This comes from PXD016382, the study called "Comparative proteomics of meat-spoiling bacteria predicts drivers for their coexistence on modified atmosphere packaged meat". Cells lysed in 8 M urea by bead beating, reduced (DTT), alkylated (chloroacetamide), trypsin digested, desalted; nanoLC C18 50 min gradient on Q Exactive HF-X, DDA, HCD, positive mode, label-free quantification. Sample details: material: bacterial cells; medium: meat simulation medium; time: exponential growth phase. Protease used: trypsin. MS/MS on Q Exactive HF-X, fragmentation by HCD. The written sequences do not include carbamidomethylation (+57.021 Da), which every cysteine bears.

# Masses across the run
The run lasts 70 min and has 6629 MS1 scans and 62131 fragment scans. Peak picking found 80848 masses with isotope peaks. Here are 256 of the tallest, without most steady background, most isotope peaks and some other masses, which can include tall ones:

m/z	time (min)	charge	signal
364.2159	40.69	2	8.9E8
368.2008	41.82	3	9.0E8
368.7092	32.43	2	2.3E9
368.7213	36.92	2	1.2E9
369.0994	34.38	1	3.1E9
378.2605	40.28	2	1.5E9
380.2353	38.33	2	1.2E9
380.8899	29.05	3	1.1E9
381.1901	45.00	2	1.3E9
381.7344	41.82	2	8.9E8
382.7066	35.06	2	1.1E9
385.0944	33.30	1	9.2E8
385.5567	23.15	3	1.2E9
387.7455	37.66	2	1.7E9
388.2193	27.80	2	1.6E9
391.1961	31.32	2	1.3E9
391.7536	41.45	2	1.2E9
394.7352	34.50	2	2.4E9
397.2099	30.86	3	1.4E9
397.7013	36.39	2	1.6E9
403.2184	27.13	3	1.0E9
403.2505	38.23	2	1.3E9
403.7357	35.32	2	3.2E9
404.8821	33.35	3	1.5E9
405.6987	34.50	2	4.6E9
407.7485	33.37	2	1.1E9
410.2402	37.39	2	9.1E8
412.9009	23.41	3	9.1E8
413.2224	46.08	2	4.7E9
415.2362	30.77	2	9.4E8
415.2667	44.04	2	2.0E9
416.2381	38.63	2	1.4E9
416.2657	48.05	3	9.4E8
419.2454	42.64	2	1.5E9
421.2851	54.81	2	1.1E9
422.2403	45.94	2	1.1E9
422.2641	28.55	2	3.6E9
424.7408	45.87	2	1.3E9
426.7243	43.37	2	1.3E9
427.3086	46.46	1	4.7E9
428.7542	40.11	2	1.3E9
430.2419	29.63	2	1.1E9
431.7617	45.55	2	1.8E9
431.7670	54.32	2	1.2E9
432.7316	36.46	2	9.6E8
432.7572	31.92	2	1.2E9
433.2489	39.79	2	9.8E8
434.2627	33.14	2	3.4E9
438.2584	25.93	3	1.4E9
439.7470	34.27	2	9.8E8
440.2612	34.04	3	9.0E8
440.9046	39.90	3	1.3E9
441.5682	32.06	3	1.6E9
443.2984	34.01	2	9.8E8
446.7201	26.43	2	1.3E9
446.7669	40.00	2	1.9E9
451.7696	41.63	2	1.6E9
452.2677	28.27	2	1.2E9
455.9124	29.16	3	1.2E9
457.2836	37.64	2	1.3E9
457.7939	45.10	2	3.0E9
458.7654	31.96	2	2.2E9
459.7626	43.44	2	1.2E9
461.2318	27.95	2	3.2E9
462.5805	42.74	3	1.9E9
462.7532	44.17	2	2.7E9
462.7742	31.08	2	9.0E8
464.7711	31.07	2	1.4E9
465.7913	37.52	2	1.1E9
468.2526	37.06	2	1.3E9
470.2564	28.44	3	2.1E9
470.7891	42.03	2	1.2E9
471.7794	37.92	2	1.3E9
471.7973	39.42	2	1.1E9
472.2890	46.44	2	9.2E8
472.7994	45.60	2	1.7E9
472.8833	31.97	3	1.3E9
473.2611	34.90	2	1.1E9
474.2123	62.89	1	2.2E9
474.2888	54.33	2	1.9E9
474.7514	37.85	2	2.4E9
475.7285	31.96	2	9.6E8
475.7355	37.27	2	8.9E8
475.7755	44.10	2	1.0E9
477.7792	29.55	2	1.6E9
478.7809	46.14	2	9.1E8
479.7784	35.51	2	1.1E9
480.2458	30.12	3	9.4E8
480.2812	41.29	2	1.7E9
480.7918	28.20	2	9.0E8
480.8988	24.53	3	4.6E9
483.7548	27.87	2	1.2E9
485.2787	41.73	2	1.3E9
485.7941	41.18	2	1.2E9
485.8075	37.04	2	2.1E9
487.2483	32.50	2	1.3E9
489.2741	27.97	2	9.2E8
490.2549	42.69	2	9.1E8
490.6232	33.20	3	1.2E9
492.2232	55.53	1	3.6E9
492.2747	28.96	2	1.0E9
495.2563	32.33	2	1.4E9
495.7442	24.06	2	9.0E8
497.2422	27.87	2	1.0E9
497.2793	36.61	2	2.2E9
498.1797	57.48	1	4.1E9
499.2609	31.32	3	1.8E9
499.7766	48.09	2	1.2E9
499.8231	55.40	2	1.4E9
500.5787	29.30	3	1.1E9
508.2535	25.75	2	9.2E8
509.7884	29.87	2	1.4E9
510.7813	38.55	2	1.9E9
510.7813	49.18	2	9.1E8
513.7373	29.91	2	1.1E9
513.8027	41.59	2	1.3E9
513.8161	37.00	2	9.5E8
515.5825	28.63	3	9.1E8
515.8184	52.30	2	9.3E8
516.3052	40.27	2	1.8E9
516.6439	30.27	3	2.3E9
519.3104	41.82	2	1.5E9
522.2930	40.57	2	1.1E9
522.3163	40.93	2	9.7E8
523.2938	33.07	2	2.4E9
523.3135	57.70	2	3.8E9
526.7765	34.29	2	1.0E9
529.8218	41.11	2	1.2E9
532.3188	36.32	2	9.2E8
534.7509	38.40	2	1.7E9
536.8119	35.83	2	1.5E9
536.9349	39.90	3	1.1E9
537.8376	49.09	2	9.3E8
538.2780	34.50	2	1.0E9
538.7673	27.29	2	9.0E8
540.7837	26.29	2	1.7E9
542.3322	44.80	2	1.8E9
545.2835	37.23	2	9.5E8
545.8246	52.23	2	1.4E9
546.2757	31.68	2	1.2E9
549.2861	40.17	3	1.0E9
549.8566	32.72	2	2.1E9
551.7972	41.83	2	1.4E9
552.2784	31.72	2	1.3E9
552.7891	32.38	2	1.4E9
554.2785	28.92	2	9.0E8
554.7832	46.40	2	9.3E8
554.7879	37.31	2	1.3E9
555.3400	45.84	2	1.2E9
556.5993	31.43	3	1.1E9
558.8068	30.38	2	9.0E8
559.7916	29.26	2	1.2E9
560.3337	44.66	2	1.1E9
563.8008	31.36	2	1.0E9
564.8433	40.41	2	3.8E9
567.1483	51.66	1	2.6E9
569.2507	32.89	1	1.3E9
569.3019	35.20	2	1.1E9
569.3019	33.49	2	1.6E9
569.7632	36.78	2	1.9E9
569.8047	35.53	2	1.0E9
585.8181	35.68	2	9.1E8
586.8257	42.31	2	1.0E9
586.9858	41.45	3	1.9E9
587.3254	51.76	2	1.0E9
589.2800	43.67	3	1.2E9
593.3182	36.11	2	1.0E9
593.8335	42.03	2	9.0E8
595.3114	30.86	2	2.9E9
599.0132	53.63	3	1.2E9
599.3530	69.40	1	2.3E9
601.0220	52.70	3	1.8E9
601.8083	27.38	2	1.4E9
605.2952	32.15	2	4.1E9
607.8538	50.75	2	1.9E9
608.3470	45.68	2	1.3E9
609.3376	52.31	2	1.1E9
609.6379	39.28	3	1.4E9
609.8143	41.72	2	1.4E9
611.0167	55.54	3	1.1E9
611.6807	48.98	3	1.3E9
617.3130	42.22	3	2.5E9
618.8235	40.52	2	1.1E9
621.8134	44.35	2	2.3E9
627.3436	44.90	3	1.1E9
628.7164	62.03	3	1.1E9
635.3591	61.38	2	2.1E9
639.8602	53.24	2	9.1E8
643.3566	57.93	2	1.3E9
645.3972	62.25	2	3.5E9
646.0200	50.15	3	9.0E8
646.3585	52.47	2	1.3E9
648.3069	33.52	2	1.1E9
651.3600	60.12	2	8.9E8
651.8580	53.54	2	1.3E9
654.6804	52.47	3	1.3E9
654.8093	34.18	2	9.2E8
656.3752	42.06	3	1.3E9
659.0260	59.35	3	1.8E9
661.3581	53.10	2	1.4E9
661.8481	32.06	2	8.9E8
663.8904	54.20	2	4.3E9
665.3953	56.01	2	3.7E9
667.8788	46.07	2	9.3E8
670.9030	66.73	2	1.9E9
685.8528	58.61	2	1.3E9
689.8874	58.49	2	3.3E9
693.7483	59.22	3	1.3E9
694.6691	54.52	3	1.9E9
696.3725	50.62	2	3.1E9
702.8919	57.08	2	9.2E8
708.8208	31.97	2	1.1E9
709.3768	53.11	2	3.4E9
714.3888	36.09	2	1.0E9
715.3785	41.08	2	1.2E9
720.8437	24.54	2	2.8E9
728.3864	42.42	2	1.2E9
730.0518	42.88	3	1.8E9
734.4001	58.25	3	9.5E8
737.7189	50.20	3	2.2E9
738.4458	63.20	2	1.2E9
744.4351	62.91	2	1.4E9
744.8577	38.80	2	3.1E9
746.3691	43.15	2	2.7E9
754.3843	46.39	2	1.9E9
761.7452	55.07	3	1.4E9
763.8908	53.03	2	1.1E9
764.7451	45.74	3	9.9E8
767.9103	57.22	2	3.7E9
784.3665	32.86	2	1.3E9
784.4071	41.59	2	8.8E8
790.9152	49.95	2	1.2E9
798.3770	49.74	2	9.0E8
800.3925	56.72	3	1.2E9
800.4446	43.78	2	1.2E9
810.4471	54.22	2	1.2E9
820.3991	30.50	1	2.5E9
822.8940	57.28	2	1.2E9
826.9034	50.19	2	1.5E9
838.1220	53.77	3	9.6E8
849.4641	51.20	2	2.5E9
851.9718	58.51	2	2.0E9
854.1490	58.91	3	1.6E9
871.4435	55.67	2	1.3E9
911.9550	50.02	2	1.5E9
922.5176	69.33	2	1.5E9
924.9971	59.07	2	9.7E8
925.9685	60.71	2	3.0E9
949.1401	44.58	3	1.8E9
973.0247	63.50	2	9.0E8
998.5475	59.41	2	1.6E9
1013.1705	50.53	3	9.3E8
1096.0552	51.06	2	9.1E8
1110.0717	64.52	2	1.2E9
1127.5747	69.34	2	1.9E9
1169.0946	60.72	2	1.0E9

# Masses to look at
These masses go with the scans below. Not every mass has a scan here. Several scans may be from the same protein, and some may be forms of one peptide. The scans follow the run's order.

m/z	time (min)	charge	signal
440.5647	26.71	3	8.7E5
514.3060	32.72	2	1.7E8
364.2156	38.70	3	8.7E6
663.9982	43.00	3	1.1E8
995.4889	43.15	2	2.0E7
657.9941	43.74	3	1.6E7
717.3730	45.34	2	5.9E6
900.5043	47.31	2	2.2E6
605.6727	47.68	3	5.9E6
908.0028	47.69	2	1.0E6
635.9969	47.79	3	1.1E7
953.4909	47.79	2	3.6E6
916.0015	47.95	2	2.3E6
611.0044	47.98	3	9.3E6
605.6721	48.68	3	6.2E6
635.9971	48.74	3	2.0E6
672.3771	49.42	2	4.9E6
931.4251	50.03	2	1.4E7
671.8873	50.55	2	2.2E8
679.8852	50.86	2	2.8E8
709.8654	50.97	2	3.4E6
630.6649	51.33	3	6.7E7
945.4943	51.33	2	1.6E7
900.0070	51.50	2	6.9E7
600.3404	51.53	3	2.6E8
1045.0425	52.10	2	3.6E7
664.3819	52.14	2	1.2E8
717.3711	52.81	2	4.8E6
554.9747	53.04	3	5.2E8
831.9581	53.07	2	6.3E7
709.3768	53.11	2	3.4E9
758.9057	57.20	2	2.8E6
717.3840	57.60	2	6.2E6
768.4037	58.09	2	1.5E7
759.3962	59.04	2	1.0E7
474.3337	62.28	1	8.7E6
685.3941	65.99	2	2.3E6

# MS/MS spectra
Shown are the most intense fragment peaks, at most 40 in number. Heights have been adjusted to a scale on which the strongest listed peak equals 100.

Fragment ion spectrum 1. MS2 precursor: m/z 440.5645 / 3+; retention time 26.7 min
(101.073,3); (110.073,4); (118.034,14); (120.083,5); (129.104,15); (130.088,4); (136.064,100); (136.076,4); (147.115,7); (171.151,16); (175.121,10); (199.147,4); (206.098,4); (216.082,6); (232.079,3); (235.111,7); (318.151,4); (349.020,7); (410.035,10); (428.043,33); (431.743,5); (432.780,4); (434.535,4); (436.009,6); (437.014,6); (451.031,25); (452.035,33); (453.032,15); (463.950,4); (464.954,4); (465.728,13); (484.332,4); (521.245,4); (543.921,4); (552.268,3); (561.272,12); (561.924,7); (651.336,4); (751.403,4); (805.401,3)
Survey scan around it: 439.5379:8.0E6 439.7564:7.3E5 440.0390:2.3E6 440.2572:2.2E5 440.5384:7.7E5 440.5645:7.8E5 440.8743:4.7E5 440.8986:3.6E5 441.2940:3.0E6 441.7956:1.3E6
Peak assignments: nothing assigned
Ranking: none found

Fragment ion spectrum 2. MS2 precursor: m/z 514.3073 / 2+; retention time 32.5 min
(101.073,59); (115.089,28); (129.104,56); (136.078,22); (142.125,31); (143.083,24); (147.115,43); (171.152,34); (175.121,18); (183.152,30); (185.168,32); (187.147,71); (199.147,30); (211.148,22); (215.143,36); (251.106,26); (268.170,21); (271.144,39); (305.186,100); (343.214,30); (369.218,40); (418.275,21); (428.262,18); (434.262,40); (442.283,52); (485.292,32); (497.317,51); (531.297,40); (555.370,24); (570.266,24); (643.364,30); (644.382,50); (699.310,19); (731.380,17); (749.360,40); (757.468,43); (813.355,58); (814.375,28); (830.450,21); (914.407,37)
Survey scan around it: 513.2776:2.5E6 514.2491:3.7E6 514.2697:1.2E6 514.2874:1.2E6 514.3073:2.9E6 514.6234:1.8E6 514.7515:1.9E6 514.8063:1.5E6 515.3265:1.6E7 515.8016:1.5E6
Peak assignments:
147.115 y1
531.297 y5
644.382 y6
757.468 y7
143.083 b2
271.144 b3
497.317 b5
129.104 y1-18
115.089 a2
101.073 imm. Q
Ranking:
  AAQLINAAQK (confidence 0.99)

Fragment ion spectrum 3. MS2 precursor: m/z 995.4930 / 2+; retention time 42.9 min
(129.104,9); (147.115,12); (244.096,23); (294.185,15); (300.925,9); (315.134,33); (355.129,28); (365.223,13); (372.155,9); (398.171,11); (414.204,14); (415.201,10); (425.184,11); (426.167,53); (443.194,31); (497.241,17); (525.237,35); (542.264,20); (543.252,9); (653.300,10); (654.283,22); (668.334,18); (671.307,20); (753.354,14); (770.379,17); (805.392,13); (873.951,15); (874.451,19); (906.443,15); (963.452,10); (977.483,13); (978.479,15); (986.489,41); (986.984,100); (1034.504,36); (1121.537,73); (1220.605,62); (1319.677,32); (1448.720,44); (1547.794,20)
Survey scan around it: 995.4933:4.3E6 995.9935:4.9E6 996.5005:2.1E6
Peak assignments:
147.115 y1
294.185 y2
365.223 y3
668.334 y6
805.392 y7
906.443 y8
977.483 y9
1034.504 y10
1121.537 y11
1220.605 y12
1319.677 y13
1448.720 y14
1547.794 y15
873.951 y18^2
244.096 b2
315.134 b3
372.155 b4
443.194 b5
542.264 b6
671.307 b7
770.379 b8
129.104 y1-18
355.129 b4-17
425.184 b5-18
426.167 b5-17
525.237 b6-17
653.300 b7-18
654.283 b7-17
753.354 b8-17
415.201 a5
986.489 precursor-18^2
986.984 precursor-17^2
874.451 y18^2 13C
978.479 y9 13C
Ranking:
  QDAGAVEVVSGATHSSEAFK (confidence 0.99)

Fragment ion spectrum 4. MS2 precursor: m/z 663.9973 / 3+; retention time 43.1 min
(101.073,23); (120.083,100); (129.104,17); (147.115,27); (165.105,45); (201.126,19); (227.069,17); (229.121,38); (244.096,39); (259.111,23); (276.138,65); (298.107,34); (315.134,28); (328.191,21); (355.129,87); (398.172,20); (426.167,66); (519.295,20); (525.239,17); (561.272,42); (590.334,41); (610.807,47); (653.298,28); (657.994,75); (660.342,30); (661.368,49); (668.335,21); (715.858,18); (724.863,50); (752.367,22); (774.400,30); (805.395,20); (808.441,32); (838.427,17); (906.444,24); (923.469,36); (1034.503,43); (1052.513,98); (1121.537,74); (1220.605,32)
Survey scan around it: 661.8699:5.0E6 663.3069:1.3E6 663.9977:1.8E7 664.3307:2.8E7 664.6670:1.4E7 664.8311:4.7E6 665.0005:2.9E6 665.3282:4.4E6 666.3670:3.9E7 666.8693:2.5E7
The same neutral mass as scan 3, at another charge and at about the same time. Shared peaks include that scan's b3, y1, y6, y7, y8, y10, y11 and y12.
Peak assignments:
147.115 y1
668.335 y6
805.395 y7
906.444 y8
1034.503 y10
1121.537 y11
561.272 y11^2
1220.605 y12
610.807 y12^2
660.342 y13^2
724.863 y14^2
774.400 y15^2
838.427 y17^2
244.096 b2
315.134 b3
129.104 y1-18
715.858 y14-18^2
227.069 b2-17
298.107 b3-17
355.129 b4-17
426.167 b5-17
525.239 b6-17
653.298 b7-18
752.367 b8-18
101.073 a1
657.994 precursor-18^3
201.126 int. VE-28
229.121 int. VE
328.191 int. VEV
120.083 imm. F
Ranking:
  QDAGAVEVVSGATHSSEAFK (confidence 0.99)
Likely also present: FQEDFAAAATTR (2+, m/z 664.32): b2 276.138, y5 519.295, y6 590.334, y7 661.368, y8 808.441, y9 923.469, y10 1052.513

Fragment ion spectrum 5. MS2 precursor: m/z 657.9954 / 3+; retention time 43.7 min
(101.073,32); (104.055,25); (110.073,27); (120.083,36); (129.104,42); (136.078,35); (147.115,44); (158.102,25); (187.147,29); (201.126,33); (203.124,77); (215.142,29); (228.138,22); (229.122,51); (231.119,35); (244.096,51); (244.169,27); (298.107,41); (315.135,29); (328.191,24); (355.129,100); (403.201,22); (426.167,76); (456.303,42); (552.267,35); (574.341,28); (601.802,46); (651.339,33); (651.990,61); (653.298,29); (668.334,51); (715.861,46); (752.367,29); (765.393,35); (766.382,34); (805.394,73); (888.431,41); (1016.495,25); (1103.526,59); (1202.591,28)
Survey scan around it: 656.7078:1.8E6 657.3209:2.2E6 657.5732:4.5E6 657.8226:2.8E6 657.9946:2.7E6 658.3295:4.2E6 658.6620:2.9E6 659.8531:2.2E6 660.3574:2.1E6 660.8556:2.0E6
Against scan 4, this peptide measures about 18.01 Da lighter. Shared peaks include scan 4's b2, b3, y1, y6 and y7. Moved by the same mass, divided by the ion's charge: scan 4's y8 to 888.431, y10 to 1016.495, y11 to 1103.526, y11^2 to 552.267, y12 to 1202.591.
Peak assignments:
147.115 y1
668.334 y6
805.394 y7
403.201 y7^2
888.431 y8
1016.495 y10
1103.526 y11
552.267 y11^2
1202.591 y12
601.802 y12^2
651.339 y13^2
715.861 y14^2
765.393 y15^2
244.096 b2
315.135 b3
129.104 y1-18
298.107 b3-17
355.129 b4-17
426.167 b5-17
653.298 b7-18
752.367 b8-18
101.073 a1
651.990 precursor-18^3
201.126 int. VE-28
228.138 int. GAV
229.122 int. VE
328.191 int. VEV
110.073 imm. H
120.083 imm. F
Ranking:
  QDAGAVEVVSGAT[Dehydrated]HSSEAFK (confidence 0.90)

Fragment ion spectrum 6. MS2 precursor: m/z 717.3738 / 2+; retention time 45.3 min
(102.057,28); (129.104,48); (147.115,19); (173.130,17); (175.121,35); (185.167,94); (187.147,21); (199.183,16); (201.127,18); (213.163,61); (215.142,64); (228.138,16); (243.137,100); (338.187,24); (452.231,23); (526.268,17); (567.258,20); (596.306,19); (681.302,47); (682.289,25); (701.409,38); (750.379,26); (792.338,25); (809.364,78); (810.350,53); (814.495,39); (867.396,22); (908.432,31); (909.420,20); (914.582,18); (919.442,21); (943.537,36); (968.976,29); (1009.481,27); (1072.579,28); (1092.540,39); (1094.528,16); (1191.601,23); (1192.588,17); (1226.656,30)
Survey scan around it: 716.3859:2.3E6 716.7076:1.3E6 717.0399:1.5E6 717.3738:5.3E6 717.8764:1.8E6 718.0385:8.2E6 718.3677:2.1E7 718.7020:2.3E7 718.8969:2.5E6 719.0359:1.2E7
Peak assignments:
147.115 y1
750.379 y6
1092.540 y9
1191.601 y10
596.306 y10^2
243.137 b2
129.104 y1-18
215.142 a2
102.057 imm. E
Ranking:
  IEVDNIVM[Oxidation]EEVK (confidence 0.90)
Likely also present: KPYVVNIEEATVQNDNYR (3+, m/z 718.03): y1 175.121, y2 338.187, y3 452.231, y4 567.258, y5 681.302, b6 701.409, y6 809.364, b7 814.495, y7 908.432, b8 943.537, y8 1009.481, b9 1072.579

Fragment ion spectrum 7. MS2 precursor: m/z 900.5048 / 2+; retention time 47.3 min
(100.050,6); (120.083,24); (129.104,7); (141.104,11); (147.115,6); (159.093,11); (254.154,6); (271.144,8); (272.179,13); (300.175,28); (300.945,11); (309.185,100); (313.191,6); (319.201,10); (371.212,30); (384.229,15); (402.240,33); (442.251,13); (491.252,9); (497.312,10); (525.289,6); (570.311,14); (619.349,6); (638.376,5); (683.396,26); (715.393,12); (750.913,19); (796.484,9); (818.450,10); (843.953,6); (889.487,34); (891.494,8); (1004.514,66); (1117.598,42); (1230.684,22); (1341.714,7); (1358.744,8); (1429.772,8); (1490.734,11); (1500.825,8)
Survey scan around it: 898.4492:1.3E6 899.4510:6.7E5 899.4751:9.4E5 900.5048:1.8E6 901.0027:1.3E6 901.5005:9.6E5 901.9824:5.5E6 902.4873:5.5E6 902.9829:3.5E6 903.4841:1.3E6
Peak assignments:
147.115 y1
319.201 y3
491.252 y5
619.349 y6
818.450 y8
889.487 y9
1004.514 y10
1117.598 y11
1230.684 y12
1358.744 y13
1429.772 y14
715.393 y14^2
1500.825 y15
750.913 y15^2
843.953 y16^2
300.175 b2
371.212 b3
442.251 b4
570.311 b5
683.396 b6
796.484 b7
129.104 y1-18
1341.714 y13-17
272.179 a2
891.494 precursor-18^2
271.144 int. AAQ
313.191 int. AQL
384.229 int. AAQL
159.093 imm. W
Ranking:
  LWAAQLIN[Deamidated]AAQKGDTAK (confidence 0.99)

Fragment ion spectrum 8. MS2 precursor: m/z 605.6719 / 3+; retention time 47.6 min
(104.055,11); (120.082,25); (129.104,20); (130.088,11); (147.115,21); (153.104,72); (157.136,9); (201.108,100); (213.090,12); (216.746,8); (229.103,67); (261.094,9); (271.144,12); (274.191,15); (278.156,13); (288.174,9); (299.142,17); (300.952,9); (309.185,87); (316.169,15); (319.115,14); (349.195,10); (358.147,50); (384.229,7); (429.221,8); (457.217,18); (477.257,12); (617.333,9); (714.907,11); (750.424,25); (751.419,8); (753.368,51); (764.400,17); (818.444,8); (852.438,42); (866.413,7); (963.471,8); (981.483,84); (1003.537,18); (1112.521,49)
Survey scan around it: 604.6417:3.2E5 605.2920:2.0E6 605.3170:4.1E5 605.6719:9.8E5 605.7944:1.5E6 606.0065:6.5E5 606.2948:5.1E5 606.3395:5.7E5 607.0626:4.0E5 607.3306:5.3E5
Peak assignments:
147.115 y1
818.444 y8
1003.537 y10
714.907 y14^2
750.424 y15^2
316.169 b2
129.104 y1-18
130.088 y1-17
288.174 a2
Ranking:
  LW[Oxidation]AAQLINAAQKGDTAK (confidence 0.40)

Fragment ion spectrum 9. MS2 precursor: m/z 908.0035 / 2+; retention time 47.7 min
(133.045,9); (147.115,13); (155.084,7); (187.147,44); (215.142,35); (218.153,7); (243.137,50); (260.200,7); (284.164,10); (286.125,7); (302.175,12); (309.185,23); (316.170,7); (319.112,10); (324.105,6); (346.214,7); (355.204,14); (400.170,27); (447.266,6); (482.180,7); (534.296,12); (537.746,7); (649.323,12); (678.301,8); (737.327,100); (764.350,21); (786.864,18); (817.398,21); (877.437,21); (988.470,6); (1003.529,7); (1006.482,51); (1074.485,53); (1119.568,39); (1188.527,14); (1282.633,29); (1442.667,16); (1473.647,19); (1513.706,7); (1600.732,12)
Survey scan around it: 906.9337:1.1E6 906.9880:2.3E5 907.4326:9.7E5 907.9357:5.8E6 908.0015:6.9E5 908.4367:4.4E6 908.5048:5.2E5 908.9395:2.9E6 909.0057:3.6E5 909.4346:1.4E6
Peak assignments: nothing assigned
Ranking: no reliable match

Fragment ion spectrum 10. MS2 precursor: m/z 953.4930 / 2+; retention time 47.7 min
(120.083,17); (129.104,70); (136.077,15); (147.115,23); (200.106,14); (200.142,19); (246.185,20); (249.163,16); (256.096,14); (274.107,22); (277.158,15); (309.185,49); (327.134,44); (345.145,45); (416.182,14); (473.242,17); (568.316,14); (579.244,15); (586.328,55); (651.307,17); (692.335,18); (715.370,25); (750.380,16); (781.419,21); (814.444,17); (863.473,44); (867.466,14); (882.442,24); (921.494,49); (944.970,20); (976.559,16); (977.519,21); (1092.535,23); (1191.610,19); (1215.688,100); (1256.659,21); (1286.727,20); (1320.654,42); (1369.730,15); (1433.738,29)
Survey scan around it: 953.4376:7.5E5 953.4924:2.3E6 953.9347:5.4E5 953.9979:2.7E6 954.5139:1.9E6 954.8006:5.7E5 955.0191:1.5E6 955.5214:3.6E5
Against scan 6, this peptide measures about 472.24 Da heavier. The peaks in common include that scan's y1, y6, y9 and y10. Shifted by that mass: that scan's b2 to 715.370 (b7 here).
Peak assignments:
147.115 y1
246.185 y2
651.307 y5
750.380 y6
863.473 y7
977.519 y8
1092.535 y9
1191.610 y10
1320.654 y11
1433.738 y12
781.419 y13^2
867.466 y15^2
274.107 b3
345.145 b4
473.242 b5
586.328 b6
715.370 b7
814.444 b8
129.104 y1-18
1256.659 y11-64
1369.730 y12-64
256.096 b3-18
327.134 b4-18
568.316 b6-18
921.494 precursor-64^2
944.970 precursor-17^2
200.142 int. AK
Ranking:
  GDTAKIEVDNIVM[Oxidation]EEVK (confidence 0.99)

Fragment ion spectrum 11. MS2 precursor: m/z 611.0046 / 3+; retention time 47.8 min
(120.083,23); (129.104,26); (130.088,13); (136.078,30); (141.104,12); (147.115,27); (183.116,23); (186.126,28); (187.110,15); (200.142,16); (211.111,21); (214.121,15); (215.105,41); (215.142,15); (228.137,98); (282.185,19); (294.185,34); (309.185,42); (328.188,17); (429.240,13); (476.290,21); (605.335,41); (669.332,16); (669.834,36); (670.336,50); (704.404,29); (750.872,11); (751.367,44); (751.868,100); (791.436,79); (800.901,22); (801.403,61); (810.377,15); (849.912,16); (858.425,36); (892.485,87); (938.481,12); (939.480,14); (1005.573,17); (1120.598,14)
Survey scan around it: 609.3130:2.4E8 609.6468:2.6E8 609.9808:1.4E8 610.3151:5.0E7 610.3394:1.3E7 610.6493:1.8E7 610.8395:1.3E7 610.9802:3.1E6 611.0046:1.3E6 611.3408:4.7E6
Peak assignments: nothing assigned
Ranking: no peptide assigned

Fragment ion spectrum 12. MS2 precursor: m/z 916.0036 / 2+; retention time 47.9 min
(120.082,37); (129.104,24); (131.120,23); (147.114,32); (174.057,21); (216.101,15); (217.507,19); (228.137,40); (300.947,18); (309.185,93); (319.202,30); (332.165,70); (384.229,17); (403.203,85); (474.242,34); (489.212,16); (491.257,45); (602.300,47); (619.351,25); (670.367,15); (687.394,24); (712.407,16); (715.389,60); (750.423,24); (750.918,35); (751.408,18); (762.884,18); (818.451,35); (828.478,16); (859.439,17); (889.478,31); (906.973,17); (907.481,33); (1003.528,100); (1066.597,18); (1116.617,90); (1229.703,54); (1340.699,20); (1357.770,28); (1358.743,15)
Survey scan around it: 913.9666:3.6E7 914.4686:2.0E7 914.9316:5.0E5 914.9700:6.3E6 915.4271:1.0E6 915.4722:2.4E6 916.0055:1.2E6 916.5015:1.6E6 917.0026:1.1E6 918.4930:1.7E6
Relative to scan 7, the neutral mass is about 31.00 Da heavier. Shared peaks include that scan's y1, y3, y5, y6, y8 and y9.
Peak assignments:
147.114 y1
319.202 y3
491.257 y5
619.351 y6
818.451 y8
889.478 y9
1003.528 y10
1116.617 y11
1229.703 y12
1357.770 y13
750.423 y15^2
332.165 b2
403.203 b3
474.242 b4
602.300 b5
715.389 b6
828.478 b7
129.104 y1-18
1066.597 b10-18
687.394 a6
907.481 precursor-17^2
228.137 int. IN
384.229 int. AAQL
489.212 int. W[Dioxidation]AAQ
750.918 y15^2 13C
Ranking:
  LW[Dioxidation]AAQLINAAQKGDTAK (confidence 0.90)

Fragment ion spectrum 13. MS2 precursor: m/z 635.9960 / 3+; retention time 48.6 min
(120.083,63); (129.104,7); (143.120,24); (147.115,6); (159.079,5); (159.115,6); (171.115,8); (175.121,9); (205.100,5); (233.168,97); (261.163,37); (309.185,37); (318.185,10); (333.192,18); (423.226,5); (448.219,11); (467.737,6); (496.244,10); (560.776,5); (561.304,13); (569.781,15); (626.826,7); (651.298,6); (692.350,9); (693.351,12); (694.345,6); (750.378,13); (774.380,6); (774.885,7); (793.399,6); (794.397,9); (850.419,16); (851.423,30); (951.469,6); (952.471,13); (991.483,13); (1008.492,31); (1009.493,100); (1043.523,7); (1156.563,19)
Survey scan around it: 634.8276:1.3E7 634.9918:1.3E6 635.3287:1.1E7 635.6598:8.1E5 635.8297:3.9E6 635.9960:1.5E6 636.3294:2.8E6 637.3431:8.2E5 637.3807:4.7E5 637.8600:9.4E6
Same neutral mass as scan 10, in a different charge state. The peaks in common include scan 10's y1, y5 and y6.
Peak assignments:
147.115 y1
651.298 y5
750.378 y6
1156.563 b11
423.226 y7-18^2
569.781 b11-18^2
Ranking:
  GDTAKIEVDNIVM[Oxidation]EEVK (confidence 0.60)

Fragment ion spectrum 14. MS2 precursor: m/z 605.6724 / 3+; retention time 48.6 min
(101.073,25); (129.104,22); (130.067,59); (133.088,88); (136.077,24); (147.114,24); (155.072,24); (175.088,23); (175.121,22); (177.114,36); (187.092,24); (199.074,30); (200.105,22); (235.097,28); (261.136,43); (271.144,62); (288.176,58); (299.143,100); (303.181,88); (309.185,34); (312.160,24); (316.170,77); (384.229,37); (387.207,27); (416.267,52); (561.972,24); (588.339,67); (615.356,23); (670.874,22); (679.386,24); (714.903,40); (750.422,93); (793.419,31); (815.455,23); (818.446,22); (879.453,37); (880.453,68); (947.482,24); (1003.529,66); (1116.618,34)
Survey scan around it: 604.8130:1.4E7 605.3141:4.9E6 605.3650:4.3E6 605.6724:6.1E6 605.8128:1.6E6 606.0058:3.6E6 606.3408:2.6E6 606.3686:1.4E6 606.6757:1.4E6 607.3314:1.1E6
Compared with scan 12, the neutral mass is about 16.00 Da lighter. Recurring here: scan 12's y1, y8, y10, y11 and y15^2. Shifted by that mass: that scan's b2 to 316.170, b3 to 387.207.
Peak assignments:
147.114 y1
818.446 y8
1003.529 y10
1116.618 y11
615.356 y12^2
679.386 y13^2
714.903 y14^2
750.422 y15^2
316.170 b2
387.207 b3
129.104 y1-18
670.874 y13-17^2
288.176 a2
271.144 int. AAQ
384.229 int. AAQL
101.073 imm. Q
Ranking:
  LW[Oxidation]AAQLINAAQKGDTAK (confidence 0.75)

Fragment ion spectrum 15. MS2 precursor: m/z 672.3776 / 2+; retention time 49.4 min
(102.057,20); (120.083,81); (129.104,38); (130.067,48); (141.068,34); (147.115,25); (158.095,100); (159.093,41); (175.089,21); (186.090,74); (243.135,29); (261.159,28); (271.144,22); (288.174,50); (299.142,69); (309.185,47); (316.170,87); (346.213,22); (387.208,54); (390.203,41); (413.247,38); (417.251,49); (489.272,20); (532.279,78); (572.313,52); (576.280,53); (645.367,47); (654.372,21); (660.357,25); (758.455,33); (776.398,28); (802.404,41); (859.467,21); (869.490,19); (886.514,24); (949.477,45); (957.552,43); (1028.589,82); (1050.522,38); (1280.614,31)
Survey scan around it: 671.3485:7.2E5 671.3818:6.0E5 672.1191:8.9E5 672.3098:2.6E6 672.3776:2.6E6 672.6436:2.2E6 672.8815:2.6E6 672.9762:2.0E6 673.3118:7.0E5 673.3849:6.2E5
Peak assignments:
147.115 y1
532.279 y5
645.367 y6
758.455 y7
886.514 y8
957.552 y9
1028.589 y10
316.170 b2
387.208 b3
129.104 y1-18
869.490 y8-17
288.174 a2
271.144 int. AAQ
102.057 imm. E
159.093 imm. W
Ranking:
  LW[Oxidation]AAQLINAAEK (confidence 0.75)

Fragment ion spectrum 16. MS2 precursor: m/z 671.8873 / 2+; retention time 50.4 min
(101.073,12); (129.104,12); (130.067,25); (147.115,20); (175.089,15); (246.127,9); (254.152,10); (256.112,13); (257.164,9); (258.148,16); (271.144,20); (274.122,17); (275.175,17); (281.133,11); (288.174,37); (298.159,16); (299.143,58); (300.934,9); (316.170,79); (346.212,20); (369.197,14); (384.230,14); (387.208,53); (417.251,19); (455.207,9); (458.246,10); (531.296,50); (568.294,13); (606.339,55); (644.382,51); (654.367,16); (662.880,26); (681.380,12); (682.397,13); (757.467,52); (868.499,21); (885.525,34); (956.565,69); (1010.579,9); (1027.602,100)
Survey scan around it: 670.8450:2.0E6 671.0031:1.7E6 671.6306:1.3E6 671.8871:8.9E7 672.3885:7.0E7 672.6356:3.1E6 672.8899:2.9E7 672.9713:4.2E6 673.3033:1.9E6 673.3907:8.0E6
Compared with scan 2, the neutral mass is about 315.16 Da heavier. Shared peaks include scan 2's y1, y5, y6 and y7. Shifted by that mass: scan 2's b2 to 458.246 (b4 here).
Peak assignments:
147.115 y1
275.175 y2
346.212 y3
417.251 y4
531.296 y5
644.382 y6
757.467 y7
885.525 y8
956.565 y9
1027.602 y10
316.170 b2
387.208 b3
458.246 b4
129.104 y1-18
257.164 y2-18
258.148 y2-17
868.499 y8-17
1010.579 y10-17
298.159 b2-18
369.197 b3-18
568.294 b5-18
681.380 b6-18
288.174 a2
662.880 precursor-18^2
246.127 int. W[Oxidation]A-28
271.144 int. AAQ
274.122 int. W[Oxidation]A
384.230 int. AAQL
101.073 imm. Q
Ranking:
  LW[Oxidation]AAQLINAAQK (confidence 0.75)

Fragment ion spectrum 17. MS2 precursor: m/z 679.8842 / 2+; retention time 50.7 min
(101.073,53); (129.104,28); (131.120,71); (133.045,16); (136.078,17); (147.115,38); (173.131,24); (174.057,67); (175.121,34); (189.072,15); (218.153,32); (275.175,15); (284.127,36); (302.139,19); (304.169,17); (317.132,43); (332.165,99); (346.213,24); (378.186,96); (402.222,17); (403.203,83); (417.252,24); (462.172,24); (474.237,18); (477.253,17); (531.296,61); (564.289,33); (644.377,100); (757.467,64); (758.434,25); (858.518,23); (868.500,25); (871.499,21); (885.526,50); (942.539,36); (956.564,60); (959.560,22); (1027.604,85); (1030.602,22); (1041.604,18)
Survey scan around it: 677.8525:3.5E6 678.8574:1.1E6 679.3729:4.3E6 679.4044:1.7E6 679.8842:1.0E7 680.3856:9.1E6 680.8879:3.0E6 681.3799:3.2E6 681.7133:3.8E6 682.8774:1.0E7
Against scan 12, this peptide measures about 472.24 Da lighter. The peaks in common include that scan's b2, b3, b4 and y1. Moved by the same mass: scan 12's y8 to 346.213 (y3 here), y10 to 531.296 (y5 here), y11 to 644.377 (y6 here), y12 to 757.467 (y7 here), y13 to 885.526 (y8 here).
Peak assignments:
147.115 y1
275.175 y2
346.213 y3
417.252 y4
531.296 y5
644.377 y6
757.467 y7
885.526 y8
956.564 y9
1027.604 y10
332.165 b2
403.203 b3
474.237 b4
129.104 y1-18
868.500 y8-17
304.169 a2
101.073 imm. Q
Ranking:
  LW[Dioxidation]AAQLINAAQK (confidence 0.90)

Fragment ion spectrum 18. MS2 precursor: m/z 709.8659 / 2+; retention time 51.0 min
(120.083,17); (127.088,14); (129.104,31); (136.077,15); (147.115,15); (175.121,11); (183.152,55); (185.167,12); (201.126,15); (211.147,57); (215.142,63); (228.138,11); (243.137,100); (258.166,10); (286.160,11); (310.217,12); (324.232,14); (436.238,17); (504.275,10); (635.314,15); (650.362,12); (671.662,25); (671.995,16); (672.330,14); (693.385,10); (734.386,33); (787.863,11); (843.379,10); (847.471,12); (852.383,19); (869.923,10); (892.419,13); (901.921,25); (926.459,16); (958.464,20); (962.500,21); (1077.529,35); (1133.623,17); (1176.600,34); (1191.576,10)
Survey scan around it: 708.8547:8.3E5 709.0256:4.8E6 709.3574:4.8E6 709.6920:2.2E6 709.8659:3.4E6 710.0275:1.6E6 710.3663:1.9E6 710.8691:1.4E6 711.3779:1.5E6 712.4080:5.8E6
Against scan 6, this peptide measures about 15.02 Da lighter. The peaks in common include that scan's b2 and y1. Shifted by that mass: scan 6's y9 to 1077.529, y10 to 1176.600.
Peak assignments:
147.115 y1
504.275 y4
635.314 y5
734.386 y6
847.471 y7
962.500 y8
1077.529 y9
1176.600 y10
243.137 b2
129.104 y1-18
215.142 a2
Ranking:
  IEVDN[Deamidated]IVMEEVK (confidence 0.99)

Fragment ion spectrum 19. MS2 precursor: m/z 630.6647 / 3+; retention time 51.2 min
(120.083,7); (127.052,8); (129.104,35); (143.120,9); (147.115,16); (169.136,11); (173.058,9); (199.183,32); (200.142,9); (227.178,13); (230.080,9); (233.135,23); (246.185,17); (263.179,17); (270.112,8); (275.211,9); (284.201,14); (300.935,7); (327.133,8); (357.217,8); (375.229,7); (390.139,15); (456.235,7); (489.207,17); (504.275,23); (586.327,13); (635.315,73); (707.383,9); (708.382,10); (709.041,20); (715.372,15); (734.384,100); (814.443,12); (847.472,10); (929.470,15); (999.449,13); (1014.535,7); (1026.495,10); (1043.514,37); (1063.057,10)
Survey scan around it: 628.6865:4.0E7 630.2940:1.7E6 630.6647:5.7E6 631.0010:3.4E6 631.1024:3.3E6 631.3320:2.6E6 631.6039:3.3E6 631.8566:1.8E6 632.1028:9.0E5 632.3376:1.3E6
Against scan 10, this peptide measures about 16.00 Da lighter. The peaks in common include that scan's b6, b7, b8, y1 and y2. Shifted by that mass: scan 10's y5 to 635.315, y6 to 734.384, y7 to 847.472.
Peak assignments:
147.115 y1
246.185 y2
375.229 y3
504.275 y4
635.315 y5
734.384 y6
847.472 y7
173.058 b2
586.327 b6
715.372 b7
814.443 b8
929.470 b9
1043.514 b10
129.104 y1-18
357.217 y3-18
327.133 b4-18
456.235 b9-18^2
1026.495 b10-17
200.142 int. AK
230.080 int. DN
390.139 int. MEE
489.207 int. VMEE
Ranking:
  GDTAKIEVDNIVMEEVK (confidence 0.99)

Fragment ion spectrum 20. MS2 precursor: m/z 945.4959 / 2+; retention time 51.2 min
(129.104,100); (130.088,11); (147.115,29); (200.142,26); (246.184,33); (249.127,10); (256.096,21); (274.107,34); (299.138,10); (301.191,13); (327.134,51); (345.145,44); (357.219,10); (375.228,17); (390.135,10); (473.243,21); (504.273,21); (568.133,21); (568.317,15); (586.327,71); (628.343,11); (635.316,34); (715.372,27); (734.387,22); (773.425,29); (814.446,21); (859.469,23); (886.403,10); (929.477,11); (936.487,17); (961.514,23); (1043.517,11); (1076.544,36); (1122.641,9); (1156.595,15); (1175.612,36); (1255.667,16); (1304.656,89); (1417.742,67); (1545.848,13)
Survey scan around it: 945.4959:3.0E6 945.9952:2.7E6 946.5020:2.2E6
The same neutral mass as scan 19, at another charge and at about the same time. Shared peaks include scan 19's b9, b10, y1, y2, y3, y4, y5 and y6.
Peak assignments:
147.115 y1
246.184 y2
375.228 y3
504.273 y4
635.316 y5
734.387 y6
961.514 y8
1076.544 y9
1175.612 y10
1304.656 y11
1417.742 y12
1545.848 y13
773.425 y13^2
859.469 y15^2
274.107 b3
345.145 b4
473.243 b5
586.327 b6
715.372 b7
814.446 b8
929.477 b9
1043.517 b10
1156.595 b11
1255.667 b12
628.343 b12^2
129.104 y1-18
130.088 y1-17
357.219 y3-18
256.096 b3-18
327.134 b4-18
568.317 b6-18
936.487 precursor-18^2
200.142 int. AK
301.191 int. TAK
390.135 int. MEE
Ranking:
  GDTAKIEVDNIVMEEVK (confidence 0.99)

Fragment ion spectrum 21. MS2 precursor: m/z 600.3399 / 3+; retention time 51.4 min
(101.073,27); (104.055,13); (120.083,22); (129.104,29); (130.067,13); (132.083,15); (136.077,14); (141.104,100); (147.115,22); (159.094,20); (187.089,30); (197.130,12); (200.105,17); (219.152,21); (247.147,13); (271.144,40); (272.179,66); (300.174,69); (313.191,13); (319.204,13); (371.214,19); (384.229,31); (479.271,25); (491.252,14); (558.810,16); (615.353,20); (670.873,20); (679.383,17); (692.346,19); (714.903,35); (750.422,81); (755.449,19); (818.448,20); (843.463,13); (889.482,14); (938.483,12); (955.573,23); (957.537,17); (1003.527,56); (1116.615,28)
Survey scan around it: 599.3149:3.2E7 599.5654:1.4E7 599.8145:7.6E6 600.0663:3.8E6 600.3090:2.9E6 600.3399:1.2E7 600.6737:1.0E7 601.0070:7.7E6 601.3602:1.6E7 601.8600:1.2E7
Compared with scan 7, the neutral mass is about 1.00 Da lighter. Shared peaks include scan 7's b2, b3, y1, y3, y5, y8 and y9. Shifted by that mass, divided by the ion's charge: scan 7's y10 to 1003.527, y11 to 1116.615, y14^2 to 714.903, y15^2 to 750.422, y16^2 to 843.463.
Peak assignments:
147.115 y1
319.204 y3
491.252 y5
818.448 y8
889.482 y9
1003.527 y10
1116.615 y11
558.810 y11^2
615.353 y12^2
679.383 y13^2
714.903 y14^2
750.422 y15^2
843.463 y16^2
300.174 b2
371.214 b3
129.104 y1-18
670.873 y13-17^2
272.179 a2
200.105 int. AQ
271.144 int. AAQ
313.191 int. AQL
384.229 int. AAQL
101.073 imm. Q
159.094 imm. W
Ranking:
  LWAAQLINAAQKGDTAK (confidence 0.99)

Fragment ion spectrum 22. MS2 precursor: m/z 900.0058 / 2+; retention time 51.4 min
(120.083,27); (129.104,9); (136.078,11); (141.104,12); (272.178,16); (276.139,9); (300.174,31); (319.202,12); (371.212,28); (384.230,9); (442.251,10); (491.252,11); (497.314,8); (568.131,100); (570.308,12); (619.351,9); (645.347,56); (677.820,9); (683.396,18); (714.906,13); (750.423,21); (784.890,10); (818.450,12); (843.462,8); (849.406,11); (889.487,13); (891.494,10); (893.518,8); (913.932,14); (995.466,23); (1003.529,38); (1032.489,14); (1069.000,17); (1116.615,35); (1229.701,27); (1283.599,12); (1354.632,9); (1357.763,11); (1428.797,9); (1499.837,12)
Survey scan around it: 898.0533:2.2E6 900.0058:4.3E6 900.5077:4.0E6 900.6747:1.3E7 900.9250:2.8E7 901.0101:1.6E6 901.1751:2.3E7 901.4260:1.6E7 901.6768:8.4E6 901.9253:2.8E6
The same neutral mass as scan 21, at another charge and at about the same time. Recurring here: scan 21's y5, y8, y9, y10, y11, y14^2, y15^2 and y16^2.
Peak assignments:
319.202 y3
491.252 y5
619.351 y6
818.450 y8
889.487 y9
1003.529 y10
1116.615 y11
1229.701 y12
1357.763 y13
1428.797 y14
714.906 y14^2
1499.837 y15
750.423 y15^2
843.462 y16^2
300.174 b2
371.212 b3
442.251 b4
570.308 b5
683.396 b6
129.104 y1-18
272.178 a2
891.494 precursor-17^2
384.230 int. AAQL
Ranking:
  LWAAQLINAAQKGDTAK (confidence 0.99)

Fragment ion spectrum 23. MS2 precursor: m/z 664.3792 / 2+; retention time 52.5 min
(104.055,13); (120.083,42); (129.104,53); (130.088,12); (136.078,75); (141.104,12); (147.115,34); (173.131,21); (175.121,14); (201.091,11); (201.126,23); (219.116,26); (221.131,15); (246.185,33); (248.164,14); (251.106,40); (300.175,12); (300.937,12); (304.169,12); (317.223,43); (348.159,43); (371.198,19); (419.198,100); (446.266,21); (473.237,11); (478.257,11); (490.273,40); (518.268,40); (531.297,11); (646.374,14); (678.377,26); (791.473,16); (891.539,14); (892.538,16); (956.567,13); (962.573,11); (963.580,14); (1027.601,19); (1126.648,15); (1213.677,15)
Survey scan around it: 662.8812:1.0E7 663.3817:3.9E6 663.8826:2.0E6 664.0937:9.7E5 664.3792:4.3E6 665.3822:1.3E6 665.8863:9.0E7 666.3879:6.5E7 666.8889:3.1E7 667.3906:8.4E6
Peak assignments: nothing assigned
Ranking: no confident match

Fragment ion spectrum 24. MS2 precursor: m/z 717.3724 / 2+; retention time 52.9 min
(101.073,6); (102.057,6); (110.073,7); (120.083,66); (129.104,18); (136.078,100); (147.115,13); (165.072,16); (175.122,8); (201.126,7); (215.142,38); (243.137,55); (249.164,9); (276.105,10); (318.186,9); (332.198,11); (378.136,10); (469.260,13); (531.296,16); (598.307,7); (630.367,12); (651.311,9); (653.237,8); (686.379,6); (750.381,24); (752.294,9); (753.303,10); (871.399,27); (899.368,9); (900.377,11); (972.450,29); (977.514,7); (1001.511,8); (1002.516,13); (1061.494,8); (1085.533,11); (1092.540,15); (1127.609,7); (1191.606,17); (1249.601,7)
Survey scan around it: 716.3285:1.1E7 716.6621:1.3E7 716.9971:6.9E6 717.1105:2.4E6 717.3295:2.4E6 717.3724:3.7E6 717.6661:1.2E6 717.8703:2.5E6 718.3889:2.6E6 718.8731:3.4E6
The same precursor as scan 6, but 8 min later. Recurring here: that scan's b2, y1, y6, y9 and y10.
Peak assignments:
147.115 y1
651.311 y5
750.381 y6
977.514 y8
1092.540 y9
1191.606 y10
243.137 b2
129.104 y1-18
686.379 y6-64
1127.609 y10-64
215.142 a2
102.057 imm. E
Ranking:
  IEVDNIVM[Oxidation]EEVK (confidence 0.99)
Likely also present: M[Oxidation]QDFDVFYLTGTDEHGQK (3+, m/z 716.33): b2 276.105, y3 332.198, y4 469.260, y5 598.307, b5 653.237, y8 871.399, b7 899.368, y9 972.450, y10 1085.533

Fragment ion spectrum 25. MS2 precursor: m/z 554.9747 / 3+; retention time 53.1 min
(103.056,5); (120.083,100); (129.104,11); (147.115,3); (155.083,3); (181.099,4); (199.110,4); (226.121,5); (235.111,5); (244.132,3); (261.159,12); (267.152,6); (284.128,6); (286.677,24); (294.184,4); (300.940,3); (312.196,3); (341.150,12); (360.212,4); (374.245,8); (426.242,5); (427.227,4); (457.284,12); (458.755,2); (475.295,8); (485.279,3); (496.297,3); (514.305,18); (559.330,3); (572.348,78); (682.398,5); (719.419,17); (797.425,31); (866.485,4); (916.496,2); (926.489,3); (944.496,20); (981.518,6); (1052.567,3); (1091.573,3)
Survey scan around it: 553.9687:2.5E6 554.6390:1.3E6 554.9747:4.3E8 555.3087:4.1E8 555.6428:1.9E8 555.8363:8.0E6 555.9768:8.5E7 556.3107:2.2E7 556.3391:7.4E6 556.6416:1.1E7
Peak assignments:
147.115 y1
261.159 y2
374.245 y3
475.295 y4
572.348 y5
286.677 y5^2
719.419 y6
360.212 y6^2
866.485 y7
981.518 y8
457.284 b5
514.305 b6
682.398 b8
797.425 b9
944.496 b10
1091.573 b11
129.104 y1-18
244.132 y2-17
496.297 b6-18
926.489 b10-18
916.496 a10
155.083 int. GP
181.099 int. PT-18
199.110 int. PT
226.121 int. GPA
284.128 int. PAD
294.184 int. PTL-18
312.196 int. PTL
341.150 int. GPAD
426.242 int. PTLN
120.083 imm. F
Ranking:
  KTAGVGPADFFPTLNK (confidence 0.99)

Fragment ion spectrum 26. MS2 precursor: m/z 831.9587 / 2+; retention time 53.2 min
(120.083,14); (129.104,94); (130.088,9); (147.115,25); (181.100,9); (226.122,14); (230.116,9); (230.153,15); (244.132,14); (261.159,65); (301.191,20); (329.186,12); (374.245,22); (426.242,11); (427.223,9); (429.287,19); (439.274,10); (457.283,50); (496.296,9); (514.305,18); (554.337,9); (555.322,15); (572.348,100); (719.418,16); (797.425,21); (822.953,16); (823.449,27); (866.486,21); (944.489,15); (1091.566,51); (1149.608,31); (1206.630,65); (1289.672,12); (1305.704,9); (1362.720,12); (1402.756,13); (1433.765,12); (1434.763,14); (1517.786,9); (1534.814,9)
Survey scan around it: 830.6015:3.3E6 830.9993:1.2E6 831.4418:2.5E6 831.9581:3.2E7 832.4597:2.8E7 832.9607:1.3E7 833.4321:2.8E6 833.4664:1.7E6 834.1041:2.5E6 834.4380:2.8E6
The same neutral mass as scan 25, at another charge and at about the same time. The peaks in common include scan 25's b10, b11, y1, y2, y3, y5, y6 and y7.
Peak assignments:
147.115 y1
261.159 y2
374.245 y3
572.348 y5
719.418 y6
866.486 y7
1149.608 y10
1206.630 y11
1305.704 y12
1362.720 y13
1433.765 y14
1534.814 y15
230.153 b2
301.191 b3
457.283 b5
514.305 b6
797.425 b9
944.489 b10
1091.566 b11
1289.672 b13
1402.756 b14
129.104 y1-18
130.088 y1-17
244.132 y2-17
554.337 y5-18
555.322 y5-17
1517.786 y15-17
439.274 b5-18
496.296 b6-18
429.287 a5
822.953 precursor-18^2
823.449 precursor-17^2
226.122 int. GPA
230.116 int. TAG
329.186 int. TLN
426.242 int. PTLN
120.083 imm. F
1434.763 y14 13C
Ranking:
  KTAGVGPADFFPTLNK (confidence 0.99)

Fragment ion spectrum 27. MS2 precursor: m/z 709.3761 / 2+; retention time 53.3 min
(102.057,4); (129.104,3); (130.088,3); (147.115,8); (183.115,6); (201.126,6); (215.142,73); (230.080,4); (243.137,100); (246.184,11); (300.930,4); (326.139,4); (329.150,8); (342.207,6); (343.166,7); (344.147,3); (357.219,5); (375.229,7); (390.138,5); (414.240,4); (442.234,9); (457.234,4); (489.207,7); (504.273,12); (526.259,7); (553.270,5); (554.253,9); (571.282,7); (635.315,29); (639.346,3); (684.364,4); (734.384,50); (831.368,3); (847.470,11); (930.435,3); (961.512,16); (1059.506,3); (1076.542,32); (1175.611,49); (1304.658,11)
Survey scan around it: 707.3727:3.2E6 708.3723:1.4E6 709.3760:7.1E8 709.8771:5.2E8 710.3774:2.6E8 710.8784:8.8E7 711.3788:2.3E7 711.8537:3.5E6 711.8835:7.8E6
Against scan 18, this peptide measures about 0.98 Da lighter. The peaks in common include scan 18's b2, y1, y4, y5, y6 and y7. Shifted by that mass: that scan's y8 to 961.512, y9 to 1076.542, y10 to 1175.611.
Peak assignments:
147.115 y1
246.184 y2
375.229 y3
504.273 y4
635.315 y5
734.384 y6
847.470 y7
961.512 y8
1076.542 y9
1175.611 y10
1304.658 y11
243.137 b2
342.207 b3
457.234 b4
571.282 b5
684.364 b6
129.104 y1-18
130.088 y1-17
357.219 y3-18
553.270 b5-18
554.253 b5-17
215.142 a2
230.080 int. DN
326.139 int. EVD-18
329.150 int. VDN
343.166 int. DNI
344.147 int. EVD
390.138 int. MEE
442.234 int. VDNI
489.207 int. VMEE
102.057 imm. E
Ranking:
  IEVDNIVMEEVK (confidence 0.99)

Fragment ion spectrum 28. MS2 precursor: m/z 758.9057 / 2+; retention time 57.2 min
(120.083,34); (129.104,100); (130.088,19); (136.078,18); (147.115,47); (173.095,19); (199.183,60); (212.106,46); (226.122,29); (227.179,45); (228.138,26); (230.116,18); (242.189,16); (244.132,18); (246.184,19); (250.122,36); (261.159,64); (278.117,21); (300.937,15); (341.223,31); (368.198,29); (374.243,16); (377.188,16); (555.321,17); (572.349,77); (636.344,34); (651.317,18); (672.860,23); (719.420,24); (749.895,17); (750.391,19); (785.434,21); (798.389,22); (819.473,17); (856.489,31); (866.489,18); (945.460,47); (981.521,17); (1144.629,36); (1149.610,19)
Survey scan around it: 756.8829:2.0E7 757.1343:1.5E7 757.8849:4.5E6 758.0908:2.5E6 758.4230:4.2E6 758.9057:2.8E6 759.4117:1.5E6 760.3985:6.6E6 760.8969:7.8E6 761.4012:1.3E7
Peak assignments: nothing assigned
Ranking: no peptide assigned

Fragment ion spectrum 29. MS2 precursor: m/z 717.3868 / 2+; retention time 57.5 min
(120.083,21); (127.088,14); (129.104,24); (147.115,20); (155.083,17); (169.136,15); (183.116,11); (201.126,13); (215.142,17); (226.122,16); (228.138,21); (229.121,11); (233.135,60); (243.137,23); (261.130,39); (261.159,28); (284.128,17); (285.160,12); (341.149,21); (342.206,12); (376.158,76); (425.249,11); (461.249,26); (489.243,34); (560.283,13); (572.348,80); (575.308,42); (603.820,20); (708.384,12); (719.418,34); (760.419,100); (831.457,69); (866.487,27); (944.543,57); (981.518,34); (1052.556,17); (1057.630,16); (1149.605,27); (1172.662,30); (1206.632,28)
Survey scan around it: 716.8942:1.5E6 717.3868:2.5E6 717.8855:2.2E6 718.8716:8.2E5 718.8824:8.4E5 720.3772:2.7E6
Compared with scan 25, this peptide measures about 229.14 Da lighter. Shared peaks include that scan's y1, y2, y5, y6, y7 and y8. Shifted by that mass: scan 25's b5 to 228.138 (b3 here), b6 to 285.160 (b4 here).
Peak assignments:
147.115 y1
261.159 y2
572.348 y5
719.418 y6
866.487 y7
981.518 y8
1052.556 y9
1149.605 y10
575.308 y10^2
1206.632 y11
603.820 y11^2
228.138 b3
285.160 b4
129.104 y1-18
708.384 precursor-18^2
226.122 int. GPA
284.128 int. PAD
341.149 int. GPAD
120.083 imm. F
Ranking:
  AGVGPADFFPTLNK (confidence 0.99)

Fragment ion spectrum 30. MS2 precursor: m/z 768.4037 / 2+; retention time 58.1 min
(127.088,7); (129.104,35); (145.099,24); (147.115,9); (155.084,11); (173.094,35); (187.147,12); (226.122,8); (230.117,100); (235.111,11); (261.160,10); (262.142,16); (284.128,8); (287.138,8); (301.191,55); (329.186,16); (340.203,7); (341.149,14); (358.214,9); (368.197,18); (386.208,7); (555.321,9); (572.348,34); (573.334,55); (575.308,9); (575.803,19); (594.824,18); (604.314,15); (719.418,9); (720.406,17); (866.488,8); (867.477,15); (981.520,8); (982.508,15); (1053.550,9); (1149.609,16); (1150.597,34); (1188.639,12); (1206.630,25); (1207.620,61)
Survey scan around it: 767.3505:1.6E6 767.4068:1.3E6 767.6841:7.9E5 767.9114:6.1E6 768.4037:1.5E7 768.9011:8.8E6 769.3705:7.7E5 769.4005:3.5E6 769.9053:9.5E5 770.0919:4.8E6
Peak assignments:
147.115 y1
262.142 y2
573.334 y5
720.406 y6
867.477 y7
982.508 y8
1053.550 y9
1150.597 y10
575.803 y10^2
1207.620 y11
604.314 y11^2
173.094 b2
230.117 b3
329.186 b4
386.208 b5
129.104 y1-18
555.321 y5-18
155.084 b2-18
368.197 b5-18
145.099 a2
301.191 a4
358.214 a5
226.122 int. GPA
284.128 int. PAD
341.149 int. GPAD
Ranking:
  TAGVGPADFFPTLN[Deamidated]K (confidence 0.90)

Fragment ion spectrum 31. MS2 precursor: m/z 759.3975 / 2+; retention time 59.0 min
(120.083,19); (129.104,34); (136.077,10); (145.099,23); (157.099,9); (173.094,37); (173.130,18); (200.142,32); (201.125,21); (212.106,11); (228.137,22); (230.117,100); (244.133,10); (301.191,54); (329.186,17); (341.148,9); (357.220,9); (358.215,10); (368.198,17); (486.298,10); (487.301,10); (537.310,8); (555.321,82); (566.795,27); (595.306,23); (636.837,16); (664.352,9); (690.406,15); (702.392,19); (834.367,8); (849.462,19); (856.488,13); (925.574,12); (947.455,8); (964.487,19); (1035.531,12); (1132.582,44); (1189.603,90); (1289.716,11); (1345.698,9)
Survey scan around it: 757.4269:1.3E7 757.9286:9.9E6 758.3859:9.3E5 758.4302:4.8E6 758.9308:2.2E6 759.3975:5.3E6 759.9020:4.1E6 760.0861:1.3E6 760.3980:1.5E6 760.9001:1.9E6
Compared with scan 30, the neutral mass is about 18.01 Da lighter. Recurring here: that scan's b2, b3 and b4. Shifted by that mass: scan 30's y2 to 244.133, y5 to 555.321, y6 to 702.392, y7 to 849.462, y8 to 964.487.
Peak assignments:
244.133 y2
357.220 y3
555.321 y5
702.392 y6
849.462 y7
964.487 y8
1035.531 y9
1132.582 y10
566.795 y10^2
1189.603 y11
595.306 y11^2
1345.698 y13
173.094 b2
230.117 b3
329.186 b4
129.104 y1-18
537.310 y5-18
947.455 y8-17
664.352 y13-18^2
212.106 b3-18
368.198 b5-18
145.099 a2
301.191 a4
157.099 int. GV
228.137 int. AGV
341.148 int. GPAD
120.083 imm. F
Ranking:
  TAGVGPADFFPTLN[Ammonia-loss]K (confidence 0.75)

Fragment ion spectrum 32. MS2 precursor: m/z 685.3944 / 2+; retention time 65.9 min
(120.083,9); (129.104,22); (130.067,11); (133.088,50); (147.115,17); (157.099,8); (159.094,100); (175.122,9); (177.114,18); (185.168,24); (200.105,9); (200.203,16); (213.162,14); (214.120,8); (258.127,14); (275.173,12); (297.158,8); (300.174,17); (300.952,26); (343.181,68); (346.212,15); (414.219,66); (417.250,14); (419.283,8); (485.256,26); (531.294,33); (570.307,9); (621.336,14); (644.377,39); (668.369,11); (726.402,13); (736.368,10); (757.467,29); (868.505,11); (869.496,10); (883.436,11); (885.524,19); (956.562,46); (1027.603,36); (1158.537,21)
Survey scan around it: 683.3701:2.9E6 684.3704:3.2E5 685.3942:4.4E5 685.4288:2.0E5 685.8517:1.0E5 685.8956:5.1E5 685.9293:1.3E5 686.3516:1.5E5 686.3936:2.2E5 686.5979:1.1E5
Compared with scan 17, the neutral mass is about 11.02 Da heavier. The peaks in common include that scan's y3, y4, y5, y6, y7, y8, y9 and y10. Moved by the same mass: that scan's b2 to 343.181, b3 to 414.219, b4 to 485.256.
Peak assignments:
147.115 y1
275.173 y2
346.212 y3
417.250 y4
531.294 y5
644.377 y6
757.467 y7
885.524 y8
956.562 y9
1027.603 y10
157.099 b1
343.181 b2
414.219 b3
485.256 b4
726.402 b6
868.505 y8-17
129.104 a1
200.105 int. AQ
258.127 int. WA
159.094 imm. W
Ranking:
  [Carbamyl]-LWAAQLINAAQK (confidence 0.90)

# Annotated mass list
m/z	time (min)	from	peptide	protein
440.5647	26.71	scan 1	not assigned	-
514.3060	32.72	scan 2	AAQLINAAQK	pplA
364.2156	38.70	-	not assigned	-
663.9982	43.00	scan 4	QDAGAVEVVSGATHSSEAFK	pplA
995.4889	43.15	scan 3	QDAGAVEVVSGATHSSEAFK	pplA
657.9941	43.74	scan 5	QDAGAVEVVSGAT[Dehydrated]HSSEAFK	pplA
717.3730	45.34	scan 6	IEVDNIVM[Oxidation]EEVK	pplA
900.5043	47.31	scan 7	LWAAQLIN[Deamidated]AAQKGDTAK	pplA
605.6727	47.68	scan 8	LW[Oxidation]AAQLINAAQKGDTAK (only a guess)	pplA, if the peptide is right
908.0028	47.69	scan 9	not assigned	-
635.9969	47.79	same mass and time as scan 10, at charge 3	GDTAKIEVDNIVM[Oxidation]EEVK	pplA
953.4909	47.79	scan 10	GDTAKIEVDNIVM[Oxidation]EEVK	pplA
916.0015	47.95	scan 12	LW[Dioxidation]AAQLINAAQKGDTAK	pplA
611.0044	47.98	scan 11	not assigned	-
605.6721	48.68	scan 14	LW[Oxidation]AAQLINAAQKGDTAK (uncertain)	pplA, if the peptide is right
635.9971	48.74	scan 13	GDTAKIEVDNIVM[Oxidation]EEVK (uncertain)	pplA, if the peptide is right
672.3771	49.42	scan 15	LW[Oxidation]AAQLINAAEK (uncertain)	pplA (or a close relative), if the peptide is right
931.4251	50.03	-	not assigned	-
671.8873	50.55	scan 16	LW[Oxidation]AAQLINAAQK (uncertain)	pplA, if the peptide is right
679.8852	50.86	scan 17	LW[Dioxidation]AAQLINAAQK	pplA
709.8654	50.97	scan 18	IEVDN[Deamidated]IVMEEVK	pplA
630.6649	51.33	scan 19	GDTAKIEVDNIVMEEVK	pplA
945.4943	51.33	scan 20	GDTAKIEVDNIVMEEVK	pplA
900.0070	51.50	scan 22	LWAAQLINAAQKGDTAK	pplA
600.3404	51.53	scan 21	LWAAQLINAAQKGDTAK	pplA
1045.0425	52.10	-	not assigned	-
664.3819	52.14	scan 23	not assigned	-
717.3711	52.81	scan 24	IEVDNIVM[Oxidation]EEVK	pplA
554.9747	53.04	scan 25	KTAGVGPADFFPTLNK	pplA
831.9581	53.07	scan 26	KTAGVGPADFFPTLNK	pplA
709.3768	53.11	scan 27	IEVDNIVMEEVK	pplA
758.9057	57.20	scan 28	not assigned	-
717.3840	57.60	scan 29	AGVGPADFFPTLNK	pplA
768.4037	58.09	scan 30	TAGVGPADFFPTLN[Deamidated]K	pplA
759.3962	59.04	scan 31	TAGVGPADFFPTLN[Ammonia-loss]K (uncertain)	pplA, if the peptide is right
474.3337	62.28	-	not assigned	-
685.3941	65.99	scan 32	[Carbamyl]-LWAAQLINAAQK	pplA

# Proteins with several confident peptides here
- Scans 2, 3, 4, 5, 6, 7, 10, 12, 17, 18, 19, 20, 21, 22, 24, 25, 26, 27, 29, 30 and 32: 9 peptides of Extracellular electron transfer flavoprotein PplA (pplA, A0AAW9K6Z1). These scans cover residues 243-258 and 264-312 of its 312 residues. Scans 8, 13, 14, 15, 16 and 31 may belong here too.